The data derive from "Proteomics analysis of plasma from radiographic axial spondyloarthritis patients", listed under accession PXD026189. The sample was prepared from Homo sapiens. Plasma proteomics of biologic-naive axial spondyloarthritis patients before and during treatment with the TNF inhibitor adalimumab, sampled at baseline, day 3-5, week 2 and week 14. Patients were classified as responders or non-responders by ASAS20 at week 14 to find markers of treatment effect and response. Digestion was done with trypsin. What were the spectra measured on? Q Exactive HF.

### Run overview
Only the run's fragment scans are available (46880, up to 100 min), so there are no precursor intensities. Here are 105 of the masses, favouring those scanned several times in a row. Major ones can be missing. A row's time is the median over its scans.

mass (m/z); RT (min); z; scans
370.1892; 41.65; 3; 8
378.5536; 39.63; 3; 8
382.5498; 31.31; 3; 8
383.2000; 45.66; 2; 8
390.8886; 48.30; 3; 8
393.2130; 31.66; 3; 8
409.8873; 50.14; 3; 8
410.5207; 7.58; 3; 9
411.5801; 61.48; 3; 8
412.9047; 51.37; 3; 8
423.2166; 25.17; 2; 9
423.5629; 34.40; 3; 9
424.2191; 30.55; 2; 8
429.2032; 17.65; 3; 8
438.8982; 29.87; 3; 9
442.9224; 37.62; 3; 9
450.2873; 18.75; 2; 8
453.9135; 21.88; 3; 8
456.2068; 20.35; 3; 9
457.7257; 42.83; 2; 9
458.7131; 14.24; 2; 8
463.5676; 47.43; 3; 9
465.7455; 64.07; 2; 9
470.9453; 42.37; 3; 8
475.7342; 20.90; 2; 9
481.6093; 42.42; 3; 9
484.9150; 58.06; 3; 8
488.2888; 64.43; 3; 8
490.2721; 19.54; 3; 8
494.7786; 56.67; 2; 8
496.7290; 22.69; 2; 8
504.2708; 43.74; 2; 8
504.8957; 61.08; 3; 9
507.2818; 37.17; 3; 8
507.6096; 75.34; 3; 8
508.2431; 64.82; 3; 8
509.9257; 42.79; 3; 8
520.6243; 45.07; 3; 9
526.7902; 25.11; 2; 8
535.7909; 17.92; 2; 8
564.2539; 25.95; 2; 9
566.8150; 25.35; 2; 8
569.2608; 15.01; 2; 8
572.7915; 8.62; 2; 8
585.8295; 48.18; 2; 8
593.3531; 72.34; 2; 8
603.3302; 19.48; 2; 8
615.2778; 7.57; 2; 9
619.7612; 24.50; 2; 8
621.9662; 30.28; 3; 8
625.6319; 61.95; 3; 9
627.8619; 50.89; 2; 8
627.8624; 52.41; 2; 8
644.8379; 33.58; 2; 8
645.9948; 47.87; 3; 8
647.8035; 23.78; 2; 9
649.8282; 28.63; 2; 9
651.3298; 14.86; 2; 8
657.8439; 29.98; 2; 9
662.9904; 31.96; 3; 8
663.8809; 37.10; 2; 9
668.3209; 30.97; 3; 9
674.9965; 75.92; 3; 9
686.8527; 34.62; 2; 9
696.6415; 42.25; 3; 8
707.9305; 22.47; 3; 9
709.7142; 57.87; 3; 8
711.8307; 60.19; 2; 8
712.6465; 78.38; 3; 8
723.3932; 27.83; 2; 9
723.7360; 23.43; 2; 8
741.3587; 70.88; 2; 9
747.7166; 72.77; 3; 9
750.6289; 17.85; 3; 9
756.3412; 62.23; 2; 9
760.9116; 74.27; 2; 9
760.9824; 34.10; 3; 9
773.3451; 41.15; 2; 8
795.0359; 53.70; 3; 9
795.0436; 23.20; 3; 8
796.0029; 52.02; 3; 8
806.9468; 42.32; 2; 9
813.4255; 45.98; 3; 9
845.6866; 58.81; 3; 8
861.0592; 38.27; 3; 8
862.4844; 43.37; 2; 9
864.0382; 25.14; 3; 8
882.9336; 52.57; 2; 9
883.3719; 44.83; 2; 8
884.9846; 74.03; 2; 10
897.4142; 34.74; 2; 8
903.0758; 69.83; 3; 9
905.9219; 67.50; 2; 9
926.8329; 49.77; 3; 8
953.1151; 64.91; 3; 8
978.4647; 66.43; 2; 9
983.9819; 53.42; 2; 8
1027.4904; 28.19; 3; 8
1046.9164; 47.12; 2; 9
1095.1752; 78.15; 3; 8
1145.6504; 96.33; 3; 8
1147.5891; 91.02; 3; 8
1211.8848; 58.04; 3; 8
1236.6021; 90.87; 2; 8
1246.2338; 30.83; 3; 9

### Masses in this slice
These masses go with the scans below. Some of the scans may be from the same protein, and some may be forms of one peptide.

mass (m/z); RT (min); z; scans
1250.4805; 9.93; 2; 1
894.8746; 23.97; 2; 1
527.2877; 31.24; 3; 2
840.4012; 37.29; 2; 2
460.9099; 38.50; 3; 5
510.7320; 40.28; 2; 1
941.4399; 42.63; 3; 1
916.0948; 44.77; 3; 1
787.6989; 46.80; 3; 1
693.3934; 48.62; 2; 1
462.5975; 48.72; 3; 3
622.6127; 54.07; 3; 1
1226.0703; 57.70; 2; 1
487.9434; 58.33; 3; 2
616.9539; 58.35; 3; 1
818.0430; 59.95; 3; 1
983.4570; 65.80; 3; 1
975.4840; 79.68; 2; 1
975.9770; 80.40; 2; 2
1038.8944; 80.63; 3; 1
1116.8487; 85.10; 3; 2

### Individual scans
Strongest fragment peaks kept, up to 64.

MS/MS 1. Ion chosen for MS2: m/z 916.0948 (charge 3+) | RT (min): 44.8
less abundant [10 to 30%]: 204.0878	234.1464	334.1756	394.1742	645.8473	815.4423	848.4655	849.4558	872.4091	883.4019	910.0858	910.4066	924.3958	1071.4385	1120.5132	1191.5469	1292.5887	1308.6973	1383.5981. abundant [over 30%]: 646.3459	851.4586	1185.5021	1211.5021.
Candidates, best first:
  HRQ[Deamidated]IVVDKYYQENFC[Carbamidomethyl]EQIC[Carbamidomethyl]SK with an M+1 precursor - 50%
  HRQIVVDKYYQ[Deamidated]ENFC[Carbamidomethyl]EQIC[Carbamidomethyl]SK with an M+1 precursor - 15%
  HRQ[Deamidated]IVVDKYYQ[Deamidated]ENFC[Carbamidomethyl]EQIC[Carbamidomethyl]SK - 15%
  other - 20%
Protein: Complement component C6 (C6, P13671), if the peptide is right
Explained peaks (top candidate):
234.1464,y2 +SK
394.1742,y3 +C[Carbamidomethyl]
924.3958,y7
1071.4385,y8 +F
1185.5021,y9 +N
849.4558,b7
910.0858,p-NH3³⁺

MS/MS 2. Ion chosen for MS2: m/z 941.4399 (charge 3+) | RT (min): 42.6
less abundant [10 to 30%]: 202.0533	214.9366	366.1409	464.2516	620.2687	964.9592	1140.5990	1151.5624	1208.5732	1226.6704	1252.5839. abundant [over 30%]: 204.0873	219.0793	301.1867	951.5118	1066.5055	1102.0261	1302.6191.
Candidates, best first:
  AM[Oxidation]TSNVASVQC[Carbamidomethyl]DNSDKFPVYKYPGK - 90%
Protein: Platelet glycoprotein Ib alpha chain (GP1BA, P07359)
Explained peaks:
301.1867,y3 +PGK
464.2516,y4 +Y
1066.5055,y18²⁺
1102.0261,y19²⁺ +A
1151.5624,y20²⁺ +V
1208.5732,y21²⁺ +N
1302.6191,y23²⁺ +TS
219.0793,b2 +AM[Oxidation]
620.2687,b6

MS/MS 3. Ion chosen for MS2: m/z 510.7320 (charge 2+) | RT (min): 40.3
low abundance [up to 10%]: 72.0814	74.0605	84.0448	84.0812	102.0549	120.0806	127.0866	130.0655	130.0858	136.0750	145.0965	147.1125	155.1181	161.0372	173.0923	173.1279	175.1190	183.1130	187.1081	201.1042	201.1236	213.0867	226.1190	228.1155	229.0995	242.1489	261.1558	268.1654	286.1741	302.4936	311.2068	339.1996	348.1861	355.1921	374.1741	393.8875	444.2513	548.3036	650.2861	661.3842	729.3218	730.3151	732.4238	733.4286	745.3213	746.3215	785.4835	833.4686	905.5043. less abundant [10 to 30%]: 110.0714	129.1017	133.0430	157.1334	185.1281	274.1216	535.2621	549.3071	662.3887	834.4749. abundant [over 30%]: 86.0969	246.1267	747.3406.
Candidates, best first:
  C[Carbamidomethyl]LPDGTW[Oxidation]R - 60%
  other - 40%
Protein: Complement component C6 (C6, P13671), if the peptide is right
Explained peaks:
175.1190,y1 +R
535.2621,y4 +GTW[Oxidation]
650.2861,y5 +D
747.3406,y6 +P
374.1741,y6²⁺
274.1216,b2 +C[Carbamidomethyl]L
730.3151,y6-NH3
133.0430,a1
246.1267,a2
213.0867,int(PD)
74.0605,imm T
86.0969,imm L/I

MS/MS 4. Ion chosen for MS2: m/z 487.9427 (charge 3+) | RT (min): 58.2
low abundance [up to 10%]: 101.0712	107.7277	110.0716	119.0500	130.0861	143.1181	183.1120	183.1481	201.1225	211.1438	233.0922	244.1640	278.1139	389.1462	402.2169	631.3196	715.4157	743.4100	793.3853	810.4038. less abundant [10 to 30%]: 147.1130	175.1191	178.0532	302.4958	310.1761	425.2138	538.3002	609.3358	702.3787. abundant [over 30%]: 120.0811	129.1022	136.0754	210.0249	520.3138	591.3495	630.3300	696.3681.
Candidates, best first:
  KIC[Carbamidomethyl]LDLQAPLYK - 99%
Protein: Platelet factor 4 (PF4, P02776)
Explained peaks:
147.1130,y1 +K
310.1761,y2 +Y
520.3138,y4 +PL
591.3495,y5 +A
402.2169,b3 +KIC[Carbamidomethyl]
630.3300,b5 +LD
743.4100,b6 +L
129.1022,y1-H2O
130.0861,y1-NH3
702.3787,y6-NH3
715.4157,a6
183.1481,int(PL-CO)
211.1438,int(PL)
389.1462,int(C[Carbamidomethyl]LD)
101.0712,imm Q
136.0754,imm Y

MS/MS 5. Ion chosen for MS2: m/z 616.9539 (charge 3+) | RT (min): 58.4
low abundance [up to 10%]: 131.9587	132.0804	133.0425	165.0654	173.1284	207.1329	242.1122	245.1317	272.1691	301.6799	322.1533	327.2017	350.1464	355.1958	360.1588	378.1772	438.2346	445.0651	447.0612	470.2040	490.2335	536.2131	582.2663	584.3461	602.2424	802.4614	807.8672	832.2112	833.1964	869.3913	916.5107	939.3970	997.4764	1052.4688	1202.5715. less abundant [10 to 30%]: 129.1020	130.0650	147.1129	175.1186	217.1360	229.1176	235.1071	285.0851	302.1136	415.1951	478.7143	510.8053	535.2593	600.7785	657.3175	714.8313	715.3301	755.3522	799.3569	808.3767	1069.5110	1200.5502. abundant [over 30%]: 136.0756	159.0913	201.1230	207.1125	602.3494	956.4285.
Candidates, best first:
  AYWDIMISNHQNSNR - 99%
Protein: Serum amyloid A-4 protein (SAA4, P35542)
Explained peaks:
175.1186,y1 +R
490.2335,y4 +NSN
755.3522,y6 +HQ
378.1772,y6²⁺
869.3913,y7 +N
956.4285,y8 +S
478.7143,y8²⁺
1069.5110,y9 +I
535.2593,y9²⁺
1200.5502,y10 +M
600.7785,y10²⁺
657.3175,y11²⁺ +I
714.8313,y12²⁺ +D
807.8672,y13²⁺ +W
235.1071,b2 +AY
536.2131,b4 +WD
939.3970,y8-NH3
470.2040,y8-NH3²⁺
799.3569,y13-NH3²⁺
207.1125,a2
173.1284,int(IS-CO)
201.1230,int(IS)
217.1360,int(IM-CO)
229.1176,int(DI)
245.1317,int(IM)
302.1136,int(WD)
322.1533,int(YW-CO)
350.1464,int(YW)
360.1588,int(DIM)
415.1951,int(WDI)
136.0756,imm Y
159.0913,imm W
715.3301,y12²⁺ 13C

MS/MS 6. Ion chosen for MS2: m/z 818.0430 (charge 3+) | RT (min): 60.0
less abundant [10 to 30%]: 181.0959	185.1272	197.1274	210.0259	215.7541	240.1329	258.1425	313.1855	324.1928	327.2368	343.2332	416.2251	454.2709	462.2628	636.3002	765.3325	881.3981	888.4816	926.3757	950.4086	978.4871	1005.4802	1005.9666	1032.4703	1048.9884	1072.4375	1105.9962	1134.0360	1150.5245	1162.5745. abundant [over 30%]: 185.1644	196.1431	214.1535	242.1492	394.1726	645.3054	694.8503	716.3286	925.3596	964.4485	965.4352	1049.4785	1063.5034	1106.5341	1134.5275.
Candidates, best first:
  QIVVDKYYQENFC[Carbamidomethyl]EQ[Deamidated]IC[Carbamidomethyl]SK - 90%
Protein: Complement component C6 (C6, P13671)
Explained peaks:
394.1726,y3 +C[Carbamidomethyl]SK
636.3002,y5 +Q[Deamidated]I
765.3325,y6 +E
925.3596,y7 +C[Carbamidomethyl]
1072.4375,y8 +F
1105.9962,y17²⁺
242.1492,b2 +QI
324.1928,b3-NH3
214.1535,a2

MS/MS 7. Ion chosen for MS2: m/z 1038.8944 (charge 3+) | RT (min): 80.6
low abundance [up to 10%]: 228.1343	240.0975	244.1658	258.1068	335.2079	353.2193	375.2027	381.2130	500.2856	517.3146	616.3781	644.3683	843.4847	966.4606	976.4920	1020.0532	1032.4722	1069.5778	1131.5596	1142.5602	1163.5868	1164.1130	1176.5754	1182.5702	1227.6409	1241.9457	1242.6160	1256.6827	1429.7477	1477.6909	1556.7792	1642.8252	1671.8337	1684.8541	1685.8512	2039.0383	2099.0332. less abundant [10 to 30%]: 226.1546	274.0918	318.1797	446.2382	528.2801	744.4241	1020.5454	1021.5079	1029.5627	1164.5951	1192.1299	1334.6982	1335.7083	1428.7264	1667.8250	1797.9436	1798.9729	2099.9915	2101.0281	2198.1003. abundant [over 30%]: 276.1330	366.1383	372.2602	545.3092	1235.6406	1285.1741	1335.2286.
Candidates, best first:
  GLFQVVSGGMVLQLQQGDQVWVEKDPKK with an M+1 precursor - 99%
Protein: Complement C1q subcomponent subunit A (C1QA, P02745)
Explained peaks:
372.2602,y3 +PKK
744.4241,y6 +EKD
843.4847,y7 +V
1029.5627,y8 +W
1256.6827,y10 +QV
1428.7264,y12 +GD
1556.7792,y13 +Q
1684.8541,y14 +Q
1797.9436,y15 +L
1020.0532,y17²⁺ +LQ
1069.5778,y18²⁺ +V
1192.1299,y21²⁺ +GGM
1235.6406,y22²⁺ +S
1285.1741,y23²⁺ +V
1334.6982,y24²⁺ +V
318.1797,b3 +GLF
446.2382,b4 +Q
545.3092,b5 +V
644.3683,b6 +V
976.4920,b10
1667.8250,y14-NH3
528.2801,b5-NH3
517.3146,a5
616.3781,a6
226.1546,int(PK)
228.1343,int(QV)
276.1330,int(FQ)
375.2027,int(FQV)
1685.8512,y14 13C

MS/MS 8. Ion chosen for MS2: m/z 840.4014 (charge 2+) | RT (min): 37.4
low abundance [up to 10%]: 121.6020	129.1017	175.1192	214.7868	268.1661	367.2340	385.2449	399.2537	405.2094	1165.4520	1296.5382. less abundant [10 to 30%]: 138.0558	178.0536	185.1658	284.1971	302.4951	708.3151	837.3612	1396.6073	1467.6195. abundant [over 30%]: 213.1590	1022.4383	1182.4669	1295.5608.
Candidates, best first:
  VLATLC[Carbamidomethyl]GQESTDTER - 99%
Protein: Mannan-binding lectin serine protease 2 (MASP2, O00187)
Explained peaks:
175.1192,y1 +R
405.2094,y3 +TE
708.3151,y6 +STD
837.3612,y7 +E
1022.4383,y9 +GQ
1182.4669,y10 +C[Carbamidomethyl]
1295.5608,y11 +L
1396.6073,y12 +T
1467.6195,y13 +A
213.1590,b2 +VL
284.1971,b3 +A
385.2449,b4 +T
1165.4520,y10-NH3
367.2340,b4-H2O
185.1658,a2

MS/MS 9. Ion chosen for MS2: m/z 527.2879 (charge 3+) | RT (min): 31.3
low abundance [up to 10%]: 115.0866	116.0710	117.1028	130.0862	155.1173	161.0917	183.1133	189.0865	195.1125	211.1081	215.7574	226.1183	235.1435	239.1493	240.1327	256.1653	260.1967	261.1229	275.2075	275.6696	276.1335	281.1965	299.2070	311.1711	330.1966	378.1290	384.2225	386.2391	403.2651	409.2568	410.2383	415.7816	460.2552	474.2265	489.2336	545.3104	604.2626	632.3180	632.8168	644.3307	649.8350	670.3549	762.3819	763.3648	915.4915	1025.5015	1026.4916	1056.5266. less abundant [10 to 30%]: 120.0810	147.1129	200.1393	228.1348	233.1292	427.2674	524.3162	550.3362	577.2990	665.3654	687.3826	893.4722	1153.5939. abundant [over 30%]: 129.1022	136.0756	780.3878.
Candidates, best first:
  AKVQPYLDDFQKK - 99%
Protein: Apolipoprotein A-I (APOA1, P02647)
Explained peaks:
147.1129,y1 +K
275.2075,y2 +K
403.2651,y3 +Q
550.3362,y4 +F
275.6696,y4²⁺
665.3654,y5 +D
780.3878,y6 +D
893.4722,y7 +L
1056.5266,y8 +Y
1153.5939,y9 +P
577.2990,y9²⁺
200.1393,b2 +AK
299.2070,b3 +V
427.2674,b4 +Q
524.3162,b5 +P
687.3826,b6 +Y
915.4915,b8 +LD
129.1022,y1-H2O
130.0862,y1-NH3
386.2391,y3-NH3
762.3819,y6-H2O
763.3648,y6-NH3
632.3180,y10-H2O²⁺
632.8168,y10-NH3²⁺
183.1133,b2-NH3
281.1965,b3-H2O
409.2568,b4-H2O
410.2383,b4-NH3
670.3549,b6-NH3
644.3307,b11-H2O²⁺
226.1183,int(QP)
228.1348,int(VQ)
233.1292,int(PY-CO)
261.1229,int(PY)
276.1335,int(FQ)
378.1290,int(DDF)
489.2336,int(PYLD)
604.2626,int(PYLDD)
120.0810,imm F
136.0756,imm Y

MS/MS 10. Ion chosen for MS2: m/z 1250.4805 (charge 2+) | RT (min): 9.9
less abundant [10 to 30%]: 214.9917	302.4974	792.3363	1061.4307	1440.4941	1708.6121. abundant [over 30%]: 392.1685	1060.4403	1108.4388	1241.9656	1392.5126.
Candidates, best first:
  KLEC[Carbamidomethyl]NGENDC[Carbamidomethyl]GDNSDERDC[Carbamidomethyl]GR - 60%
  other - 40%
Protein: Complement component C6 (C6, P13671), if the peptide is right
Explained peaks:
392.1685,y3 +C[Carbamidomethyl]GR
792.3363,y6 +ERD
1108.4388,y9 +NSD
1060.4403,b9
1392.5126,b12 +C[Carbamidomethyl]GD
1708.6121,b15 +NSD
1241.9656,p-NH3²⁺

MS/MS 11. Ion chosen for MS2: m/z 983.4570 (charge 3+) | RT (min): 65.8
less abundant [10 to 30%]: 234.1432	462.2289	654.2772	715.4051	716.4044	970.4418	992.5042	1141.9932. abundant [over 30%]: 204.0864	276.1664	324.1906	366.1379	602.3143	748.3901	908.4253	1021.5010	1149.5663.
Candidates, best first:
  [Gln->pyro-Glu]-QIVVDKYYQENFC[Carbamidomethyl]EQIC[Carbamidomethyl]SKQETR - 90%
Protein: Complement component C6 (C6, P13671)
Explained peaks:
276.1664,y2 +TR
748.3901,y6
908.4253,y7 +C[Carbamidomethyl]
1021.5010,y8 +I
1149.5663,y9 +Q
1141.9932,y17²⁺
324.1906,b3 +[Gln->pyro-Glu]-QIV
992.5042,b8

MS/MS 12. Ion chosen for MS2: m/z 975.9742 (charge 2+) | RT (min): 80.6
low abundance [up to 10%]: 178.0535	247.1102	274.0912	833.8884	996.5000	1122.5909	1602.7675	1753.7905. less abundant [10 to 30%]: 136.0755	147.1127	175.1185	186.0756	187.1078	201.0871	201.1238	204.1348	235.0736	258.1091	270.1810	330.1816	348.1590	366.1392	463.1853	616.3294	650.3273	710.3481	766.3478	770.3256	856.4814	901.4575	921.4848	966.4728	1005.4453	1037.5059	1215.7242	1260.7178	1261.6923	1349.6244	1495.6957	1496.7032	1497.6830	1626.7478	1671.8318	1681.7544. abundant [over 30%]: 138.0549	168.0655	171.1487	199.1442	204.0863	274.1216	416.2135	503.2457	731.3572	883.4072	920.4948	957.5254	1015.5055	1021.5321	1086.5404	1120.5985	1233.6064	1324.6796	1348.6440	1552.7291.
Candidates, best first:
  VVAEGFDFANGIN[Deamidated]ISPDGK - 99%
Protein: Serum paraoxonase/arylesterase 1 (PON1, P27169)
Explained peaks:
147.1127,y1 +K
204.1348,y2 +G
416.2135,y4 +PD
503.2457,y5 +S
616.3294,y6 +I
731.3572,y7 +N[Deamidated]
901.4575,y9 +GI
1015.5055,y10 +N
1086.5404,y11 +A
1233.6064,y12 +F
1348.6440,y13 +D
1495.6957,y14 +F
1552.7291,y15 +G
1681.7544,y16 +E
199.1442,b2 +VV
270.1810,b3 +A
187.1078,y2-NH3
171.1487,a2
258.1091,int(AEG)
1496.7032,y14 13C

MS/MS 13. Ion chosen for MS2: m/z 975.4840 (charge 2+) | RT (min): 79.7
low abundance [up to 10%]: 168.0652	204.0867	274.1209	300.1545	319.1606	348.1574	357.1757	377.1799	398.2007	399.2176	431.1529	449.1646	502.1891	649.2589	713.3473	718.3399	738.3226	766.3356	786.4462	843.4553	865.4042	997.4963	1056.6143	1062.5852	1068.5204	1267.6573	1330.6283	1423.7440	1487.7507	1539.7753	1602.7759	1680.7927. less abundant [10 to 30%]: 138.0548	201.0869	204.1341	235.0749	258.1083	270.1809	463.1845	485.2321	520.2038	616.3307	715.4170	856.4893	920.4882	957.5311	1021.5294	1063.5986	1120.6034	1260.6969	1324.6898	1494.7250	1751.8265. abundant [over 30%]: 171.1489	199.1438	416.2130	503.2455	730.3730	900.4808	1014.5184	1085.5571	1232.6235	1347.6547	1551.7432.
Against scan 12, the neutral mass is about 0.98 Da lighter. The peaks in common include scan 12's b2, b3, y2, y4, y5 and y6. Moved by the same mass: that scan's y7 to 730.3730, y9 to 900.4808, y10 to 1014.5184, y11 to 1085.5571, y12 to 1232.6235.
Candidates, best first:
  VVAEGFDFANGINISPDGK - 99%
Protein: Serum paraoxonase/arylesterase 1 (PON1, P27169)
Explained peaks:
204.1341,y2 +GK
319.1606,y3 +D
416.2130,y4 +P
503.2455,y5 +S
616.3307,y6 +I
730.3730,y7 +N
843.4553,y8 +I
900.4808,y9 +G
1014.5184,y10 +N
1085.5571,y11 +A
1232.6235,y12 +F
1347.6547,y13 +D
1494.7250,y14 +F
1551.7432,y15 +G
1680.7927,y16 +E
1751.8265,y17 +A
199.1438,b2 +VV
270.1809,b3 +A
718.3399,b7
865.4042,b8 +F
398.2007,y4-H2O
485.2321,y5-H2O
713.3473,y7-NH3
997.4963,y10-NH3
1330.6283,y13-NH3
171.1489,a2
201.0869,int(AE)
258.1083,int(AEG)
300.1545,int(VAE)
357.1757,int(VAEG)
449.1646,int(EGFD)

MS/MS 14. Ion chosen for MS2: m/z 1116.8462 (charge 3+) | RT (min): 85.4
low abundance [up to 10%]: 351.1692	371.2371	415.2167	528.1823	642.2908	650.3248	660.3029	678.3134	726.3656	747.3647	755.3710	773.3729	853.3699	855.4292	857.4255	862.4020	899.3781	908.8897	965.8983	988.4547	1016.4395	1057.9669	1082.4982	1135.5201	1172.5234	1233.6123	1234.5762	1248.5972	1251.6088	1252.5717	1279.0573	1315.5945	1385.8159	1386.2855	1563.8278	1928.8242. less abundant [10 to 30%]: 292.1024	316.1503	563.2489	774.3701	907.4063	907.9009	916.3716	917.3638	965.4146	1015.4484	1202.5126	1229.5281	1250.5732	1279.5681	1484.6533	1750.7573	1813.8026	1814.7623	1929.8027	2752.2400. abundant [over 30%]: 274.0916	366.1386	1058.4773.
Candidates, best first:
  SLDFNTLVDNISVDPETGDLWVGC[Carbamidomethyl]HPN[Deamidated]GM[Oxidation]K with an M+1 precursor - 45%
  SLDFNTLVDN[Deamidated]ISVDPETGDLWVGC[Carbamidomethyl]HPN[Deamidated]GM[Oxidation]K - 40%
  other - 15%
Protein: Serum paraoxonase/arylesterase 1 (PON1, P27169)
Explained peaks (top candidate):
351.1692,y3 +GM[Oxidation]K
563.2489,y5 +PN[Deamidated]
917.3638,y8 +GC[Carbamidomethyl]H
1016.4395,y9 +V
1202.5126,y10 +W
1315.5945,y11 +L
1814.7623,y16
907.9009,y16²⁺
1929.8027,y17 +D
965.4146,y17²⁺
1058.4773,y19²⁺ +SV
1229.5281,y22²⁺ +DNI
1279.0573,y23²⁺ +V
316.1503,b3 +SLD
678.3134,b6 +FNT
899.3781,y16-NH3²⁺
660.3029,b6-H2O
773.3729,b7-H2O
774.3701,b7-NH3
988.4547,b9-NH3
415.2167,int(ISVD)
1279.5681,y23²⁺ 13C

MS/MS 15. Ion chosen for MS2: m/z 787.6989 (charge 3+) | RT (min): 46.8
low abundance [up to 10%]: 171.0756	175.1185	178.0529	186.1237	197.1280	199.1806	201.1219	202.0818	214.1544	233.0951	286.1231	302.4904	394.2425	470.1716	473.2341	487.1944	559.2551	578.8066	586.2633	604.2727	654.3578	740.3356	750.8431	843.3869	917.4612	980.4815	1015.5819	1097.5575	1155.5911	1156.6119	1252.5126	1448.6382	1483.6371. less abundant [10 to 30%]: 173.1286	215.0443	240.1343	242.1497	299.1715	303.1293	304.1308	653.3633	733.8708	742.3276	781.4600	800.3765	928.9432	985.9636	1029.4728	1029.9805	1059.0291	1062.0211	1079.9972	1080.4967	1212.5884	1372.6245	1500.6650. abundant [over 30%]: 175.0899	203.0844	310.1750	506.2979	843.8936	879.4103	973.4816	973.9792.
Candidates, best first:
  AMTSNVASVQC[Carbamidomethyl]DNSDKFPVYK - 99%
Protein: Platelet glycoprotein Ib alpha chain (GP1BA, P07359)
Explained peaks:
310.1750,y2 +YK
506.2979,y4 +PV
653.3633,y5 +F
781.4600,y6 +K
1097.5575,y9 +NSD
1212.5884,y10 +D
1372.6245,y11 +C[Carbamidomethyl]
1500.6650,y12 +Q
750.8431,y12²⁺
800.3765,y13²⁺ +V
843.8936,y14²⁺ +S
879.4103,y15²⁺ +A
928.9432,y16²⁺ +V
985.9636,y17²⁺ +N
1029.4728,y18²⁺ +S
1079.9972,y19²⁺ +T
203.0844,b2 +AM
304.1308,b3 +T
604.2727,b6 +SNV
1483.6371,y12-NH3
742.3276,y12-NH3²⁺
286.1231,b3-H2O
487.1944,b5-H2O
586.2633,b6-H2O
175.0899,a2
197.1280,int(PV)
202.0818,int(SN)
233.0951,int(MT)
303.1293,int(TSN)
1029.9805,y18²⁺ 13C
1080.4967,y19²⁺ 13C

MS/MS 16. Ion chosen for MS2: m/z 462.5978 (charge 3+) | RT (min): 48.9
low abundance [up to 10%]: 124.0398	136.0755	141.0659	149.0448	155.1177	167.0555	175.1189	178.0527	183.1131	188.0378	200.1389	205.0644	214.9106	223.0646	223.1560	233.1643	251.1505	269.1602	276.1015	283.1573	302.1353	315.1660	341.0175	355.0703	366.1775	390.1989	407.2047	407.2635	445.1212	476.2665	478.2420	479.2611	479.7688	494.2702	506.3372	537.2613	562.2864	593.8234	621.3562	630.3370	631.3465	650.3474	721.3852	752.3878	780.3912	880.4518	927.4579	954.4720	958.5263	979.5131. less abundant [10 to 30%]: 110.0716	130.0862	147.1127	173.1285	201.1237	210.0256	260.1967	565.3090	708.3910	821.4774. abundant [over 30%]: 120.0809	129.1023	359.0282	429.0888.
Candidates, best first:
  AKDLHLSDVFLK - 99%
Protein: Complement component C6 (C6, P13671)
Explained peaks:
147.1127,y1 +K
260.1967,y2 +L
407.2635,y3 +F
506.3372,y4 +V
621.3562,y5 +D
708.3910,y6 +S
821.4774,y7 +L
958.5263,y8 +H
479.7688,y8²⁺
593.8234,y10²⁺ +DL
200.1389,b2 +AK
315.1660,b3 +D
565.3090,b5 +LH
283.1573,b5²⁺
880.4518,b8 +LSD
979.5131,b9 +V
129.1023,y1-H2O
130.0862,y1-NH3
183.1131,b2-NH3
302.1353,int(SDV)
366.1775,int(DLH)
479.2611,int(DLHL)
494.2702,int(KDLH)
110.0716,imm H
120.0809,imm F

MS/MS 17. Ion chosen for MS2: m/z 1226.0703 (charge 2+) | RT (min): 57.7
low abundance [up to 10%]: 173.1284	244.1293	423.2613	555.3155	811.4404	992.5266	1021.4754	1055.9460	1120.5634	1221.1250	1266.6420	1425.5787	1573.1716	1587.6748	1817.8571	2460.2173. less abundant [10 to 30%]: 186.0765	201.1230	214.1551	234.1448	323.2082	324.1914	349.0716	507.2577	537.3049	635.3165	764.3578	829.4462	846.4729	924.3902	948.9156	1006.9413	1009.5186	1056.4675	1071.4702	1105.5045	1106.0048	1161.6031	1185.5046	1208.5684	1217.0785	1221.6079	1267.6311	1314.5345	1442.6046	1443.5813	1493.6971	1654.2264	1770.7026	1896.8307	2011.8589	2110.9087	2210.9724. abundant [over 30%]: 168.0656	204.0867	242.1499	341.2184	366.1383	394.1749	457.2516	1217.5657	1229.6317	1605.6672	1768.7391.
Compared with scan 6, this peptide measures about 0.98 Da lighter. Recurring here: that scan's b2 and y3. Shifted by that mass, divided by the ion's charge: that scan's y5 to 635.3165, y6 to 764.3578, y7 to 924.3902, y8 to 1071.4702, y17²⁺ to 1105.5045.
Candidates, best first:
  QIVVDKYYQENFC[Carbamidomethyl]EQIC[Carbamidomethyl]SK - 99%
Protein: Complement component C6 (C6, P13671)
Explained peaks:
234.1448,y2 +SK
394.1749,y3 +C[Carbamidomethyl]
507.2577,y4 +I
635.3165,y5 +Q
764.3578,y6 +E
924.3902,y7 +C[Carbamidomethyl]
1071.4702,y8 +F
1185.5046,y9 +N
1314.5345,y10 +E
1442.6046,y11 +Q
1605.6672,y12 +Y
1768.7391,y13 +Y
1896.8307,y14 +K
948.9156,y14²⁺
2011.8589,y15 +D
2110.9087,y16 +V
1055.9460,y16²⁺
1105.5045,y17²⁺ +V
242.1499,b2 +QI
341.2184,b3 +V
555.3155,b5 +VD
846.4729,b7 +KY
1009.5186,b8 +Y
1266.6420,b10 +QE
1425.5787,y11-NH3
1587.6748,y12-H2O
323.2082,b3-H2O
324.1914,b3-NH3
423.2613,b4-NH3
537.3049,b5-H2O
829.4462,b7-NH3
992.5266,b8-NH3
1120.5634,b9-NH3
214.1551,a2
1217.0785,p-H2O²⁺
1217.5657,p-NH3²⁺
244.1293,int(DK)
1106.0048,y17²⁺ 13C

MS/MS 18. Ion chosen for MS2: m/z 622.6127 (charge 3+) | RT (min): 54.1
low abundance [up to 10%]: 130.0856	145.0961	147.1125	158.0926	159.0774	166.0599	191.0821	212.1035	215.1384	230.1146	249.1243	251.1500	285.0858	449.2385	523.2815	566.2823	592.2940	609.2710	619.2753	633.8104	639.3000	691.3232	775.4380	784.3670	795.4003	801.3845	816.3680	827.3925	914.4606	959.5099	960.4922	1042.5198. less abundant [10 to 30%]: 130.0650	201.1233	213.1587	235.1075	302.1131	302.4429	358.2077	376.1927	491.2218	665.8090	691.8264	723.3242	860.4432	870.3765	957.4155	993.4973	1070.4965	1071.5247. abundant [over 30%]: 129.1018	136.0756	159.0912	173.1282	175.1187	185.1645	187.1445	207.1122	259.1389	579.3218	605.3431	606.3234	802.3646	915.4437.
Relative to scan 5, this peptide measures about 16.98 Da heavier. Shared peaks include that scan's b2 and y1. Shifted by that mass, divided by the ion's charge: scan 5's y10²⁺ to 609.2710, y11²⁺ to 665.8090, y12²⁺ to 723.3242, y13²⁺ to 816.3680.
Candidates, best first:
  AYWDIM[Oxidation]ISNHQN[Deamidated]SNR - 85%
  AYWDIM[Oxidation]ISNHQNSN[Deamidated]R - 5%
  AYWDIM[Oxidation]ISNHQ[Deamidated]NSNR - 5%
Protein: Serum amyloid A-4 protein (SAA4, P35542)
Explained peaks (top candidate):
175.1187,y1 +R
376.1927,y3 +SN
491.2218,y4 +N[Deamidated]
619.2753,y5 +Q
870.3765,y7 +NH
957.4155,y8 +S
1070.4965,y9 +I
609.2710,y10²⁺ +M[Oxidation]
665.8090,y11²⁺ +I
723.3242,y12²⁺ +D
816.3680,y13²⁺ +W
235.1075,b2 +AY
158.0926,y1-NH3
633.8104,y11-CH4SO²⁺
691.3232,y12-CH4SO²⁺
784.3670,y13-CH4SO²⁺
207.1122,a2
136.0756,imm Y
159.0912,imm W

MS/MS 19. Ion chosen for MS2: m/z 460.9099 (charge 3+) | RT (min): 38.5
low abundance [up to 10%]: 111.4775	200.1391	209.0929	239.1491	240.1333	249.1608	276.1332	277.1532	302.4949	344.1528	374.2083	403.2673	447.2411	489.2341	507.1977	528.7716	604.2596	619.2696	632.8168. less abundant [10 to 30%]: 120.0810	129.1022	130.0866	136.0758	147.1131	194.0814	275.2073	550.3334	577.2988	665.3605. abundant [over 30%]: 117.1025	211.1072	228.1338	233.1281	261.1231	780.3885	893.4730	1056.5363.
Against scan 9, the neutral mass is about 199.13 Da lighter. Shared peaks include scan 9's y2, y3, y4, y5, y6, y7, y8 and y9²⁺. Moved by the same mass: that scan's b4 to 228.1338 (b2 here).
Candidates, best first:
  VQPYLDDFQKK - 99%
Protein: Apolipoprotein A-I (APOA1, P02647)
Explained peaks:
147.1131,y1 +K
275.2073,y2 +K
403.2673,y3 +Q
550.3334,y4 +F
665.3605,y5 +D
780.3885,y6 +D
893.4730,y7 +L
447.2411,y7²⁺
1056.5363,y8 +Y
528.7716,y8²⁺
577.2988,y9²⁺ +P
228.1338,b2 +VQ
129.1022,y1-H2O
130.0866,y1-NH3
632.8168,y10-NH3²⁺
211.1072,b2-NH3
200.1391,a2
233.1281,int(PY-CO)
249.1608,int(YL-CO)
261.1231,int(PY)
276.1332,int(FQ)
277.1532,int(YL)
374.2083,int(PYL)
489.2341,int(PYLD)
604.2596,int(PYLDD)
120.0810,imm F
136.0758,imm Y

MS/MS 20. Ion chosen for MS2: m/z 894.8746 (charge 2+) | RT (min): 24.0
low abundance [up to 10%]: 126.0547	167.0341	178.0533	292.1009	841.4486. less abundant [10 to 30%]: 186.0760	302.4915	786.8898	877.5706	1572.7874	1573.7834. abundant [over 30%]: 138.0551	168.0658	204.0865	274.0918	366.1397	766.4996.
Candidates, best first: unknown

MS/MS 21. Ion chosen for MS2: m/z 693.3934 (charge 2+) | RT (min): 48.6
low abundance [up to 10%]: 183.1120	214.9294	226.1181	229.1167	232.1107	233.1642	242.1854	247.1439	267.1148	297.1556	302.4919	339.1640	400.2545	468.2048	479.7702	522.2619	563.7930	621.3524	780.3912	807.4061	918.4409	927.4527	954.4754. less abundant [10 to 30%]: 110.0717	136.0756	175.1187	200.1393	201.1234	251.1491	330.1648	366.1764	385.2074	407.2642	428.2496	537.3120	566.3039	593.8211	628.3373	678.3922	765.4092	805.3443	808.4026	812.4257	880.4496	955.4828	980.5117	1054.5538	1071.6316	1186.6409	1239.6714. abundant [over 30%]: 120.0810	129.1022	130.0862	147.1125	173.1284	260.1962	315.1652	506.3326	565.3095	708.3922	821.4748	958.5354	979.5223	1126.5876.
Same neutral mass as scan 16, in a different charge state and at about the same time. Recurring here: that scan's y2, y3, y4, y6, y7, y8, y8²⁺ and y10²⁺.
Candidates, best first:
  AKDLHLSDVFLK - 99%
Protein: Complement component C6 (C6, P13671)
Explained peaks:
147.1125,y1 +K
260.1962,y2 +L
407.2642,y3 +F
506.3326,y4 +V
708.3922,y6 +SD
821.4748,y7 +L
958.5354,y8 +H
479.7702,y8²⁺
1186.6409,y10 +DL
593.8211,y10²⁺
200.1393,b2 +AK
315.1652,b3 +D
428.2496,b4 +L
565.3095,b5 +H
678.3922,b6 +L
880.4496,b8 +SD
979.5223,b9 +V
1126.5876,b10 +F
563.7930,b10²⁺
1239.6714,b11 +L
129.1022,y1-H2O
130.0862,y1-NH3
242.1854,y2-H2O
183.1120,b2-NH3
297.1556,b3-H2O
400.2545,a4
537.3120,a5
173.1284,int(LS-CO)
201.1234,int(LS)
229.1167,int(DL)
247.1439,int(VF)
251.1491,int(LH)
366.1764,int(DLH)
110.0717,imm H
120.0810,imm F

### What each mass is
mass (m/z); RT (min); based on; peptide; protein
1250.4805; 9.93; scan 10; KLEC[Carbamidomethyl]NGENDC[Carbamidomethyl]GDNSDERDC[Carbamidomethyl]GR (uncertain); C6, if the peptide is right
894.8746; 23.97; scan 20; unknown; -
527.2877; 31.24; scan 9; AKVQPYLDDFQKK; APOA1
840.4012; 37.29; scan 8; VLATLC[Carbamidomethyl]GQESTDTER; MASP2
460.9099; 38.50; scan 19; VQPYLDDFQKK; APOA1
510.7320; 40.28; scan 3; C[Carbamidomethyl]LPDGTW[Oxidation]R (uncertain); C6, if the peptide is right
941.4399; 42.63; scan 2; AM[Oxidation]TSNVASVQC[Carbamidomethyl]DNSDKFPVYKYPGK; GP1BA
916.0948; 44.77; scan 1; HRQ[Deamidated]IVVDKYYQENFC[Carbamidomethyl]EQIC[Carbamidomethyl]SK with an M+1 precursor (uncertain); C6, if the peptide is right
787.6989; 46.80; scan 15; AMTSNVASVQC[Carbamidomethyl]DNSDKFPVYK; GP1BA
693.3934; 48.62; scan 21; AKDLHLSDVFLK; C6
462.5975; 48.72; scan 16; AKDLHLSDVFLK; C6
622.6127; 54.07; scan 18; AYWDIM[Oxidation]ISNHQN[Deamidated]SNR (site uncertain); SAA4
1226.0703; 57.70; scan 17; QIVVDKYYQENFC[Carbamidomethyl]EQIC[Carbamidomethyl]SK; C6
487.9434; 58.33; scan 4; KIC[Carbamidomethyl]LDLQAPLYK; PF4
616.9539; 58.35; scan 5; AYWDIMISNHQNSNR; SAA4
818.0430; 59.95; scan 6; QIVVDKYYQENFC[Carbamidomethyl]EQ[Deamidated]IC[Carbamidomethyl]SK; C6
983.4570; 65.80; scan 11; [Gln->pyro-Glu]-QIVVDKYYQENFC[Carbamidomethyl]EQIC[Carbamidomethyl]SKQETR; C6
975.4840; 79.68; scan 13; VVAEGFDFANGINISPDGK; PON1
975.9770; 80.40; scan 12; VVAEGFDFANGIN[Deamidated]ISPDGK; PON1
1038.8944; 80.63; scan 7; GLFQVVSGGMVLQLQQGDQVWVEKDPKK with an M+1 precursor; C1QA
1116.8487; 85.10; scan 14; SLDFNTLVDNISVDPETGDLWVGC[Carbamidomethyl]HPN[Deamidated]GM[Oxidation]K with an M+1 precursor (uncertain); PON1

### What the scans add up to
- Scans 2 and 15: 2 peptides of Platelet glycoprotein Ib alpha chain (GP1BA, P07359). These scans cover residues 254-278 of its 652 residues.
- Scans 6, 11, 16, 17 and 21: 3 peptides of Complement component C6 (C6, P13671). These scans cover residues 49-71 and 329-340 of its 934 residues. Scans 1, 3 and 10 may belong here too.
- Scans 9 and 19: 2 peptides of Apolipoprotein A-I (APOA1, P02647). These scans cover residues 119-131 of its 267 residues.
- Scans 12, 13 and 14: 2 peptides of Serum paraoxonase/arylesterase 1 (PON1, P27169). These scans cover residues 215-233 and 261-290 of its 355 residues.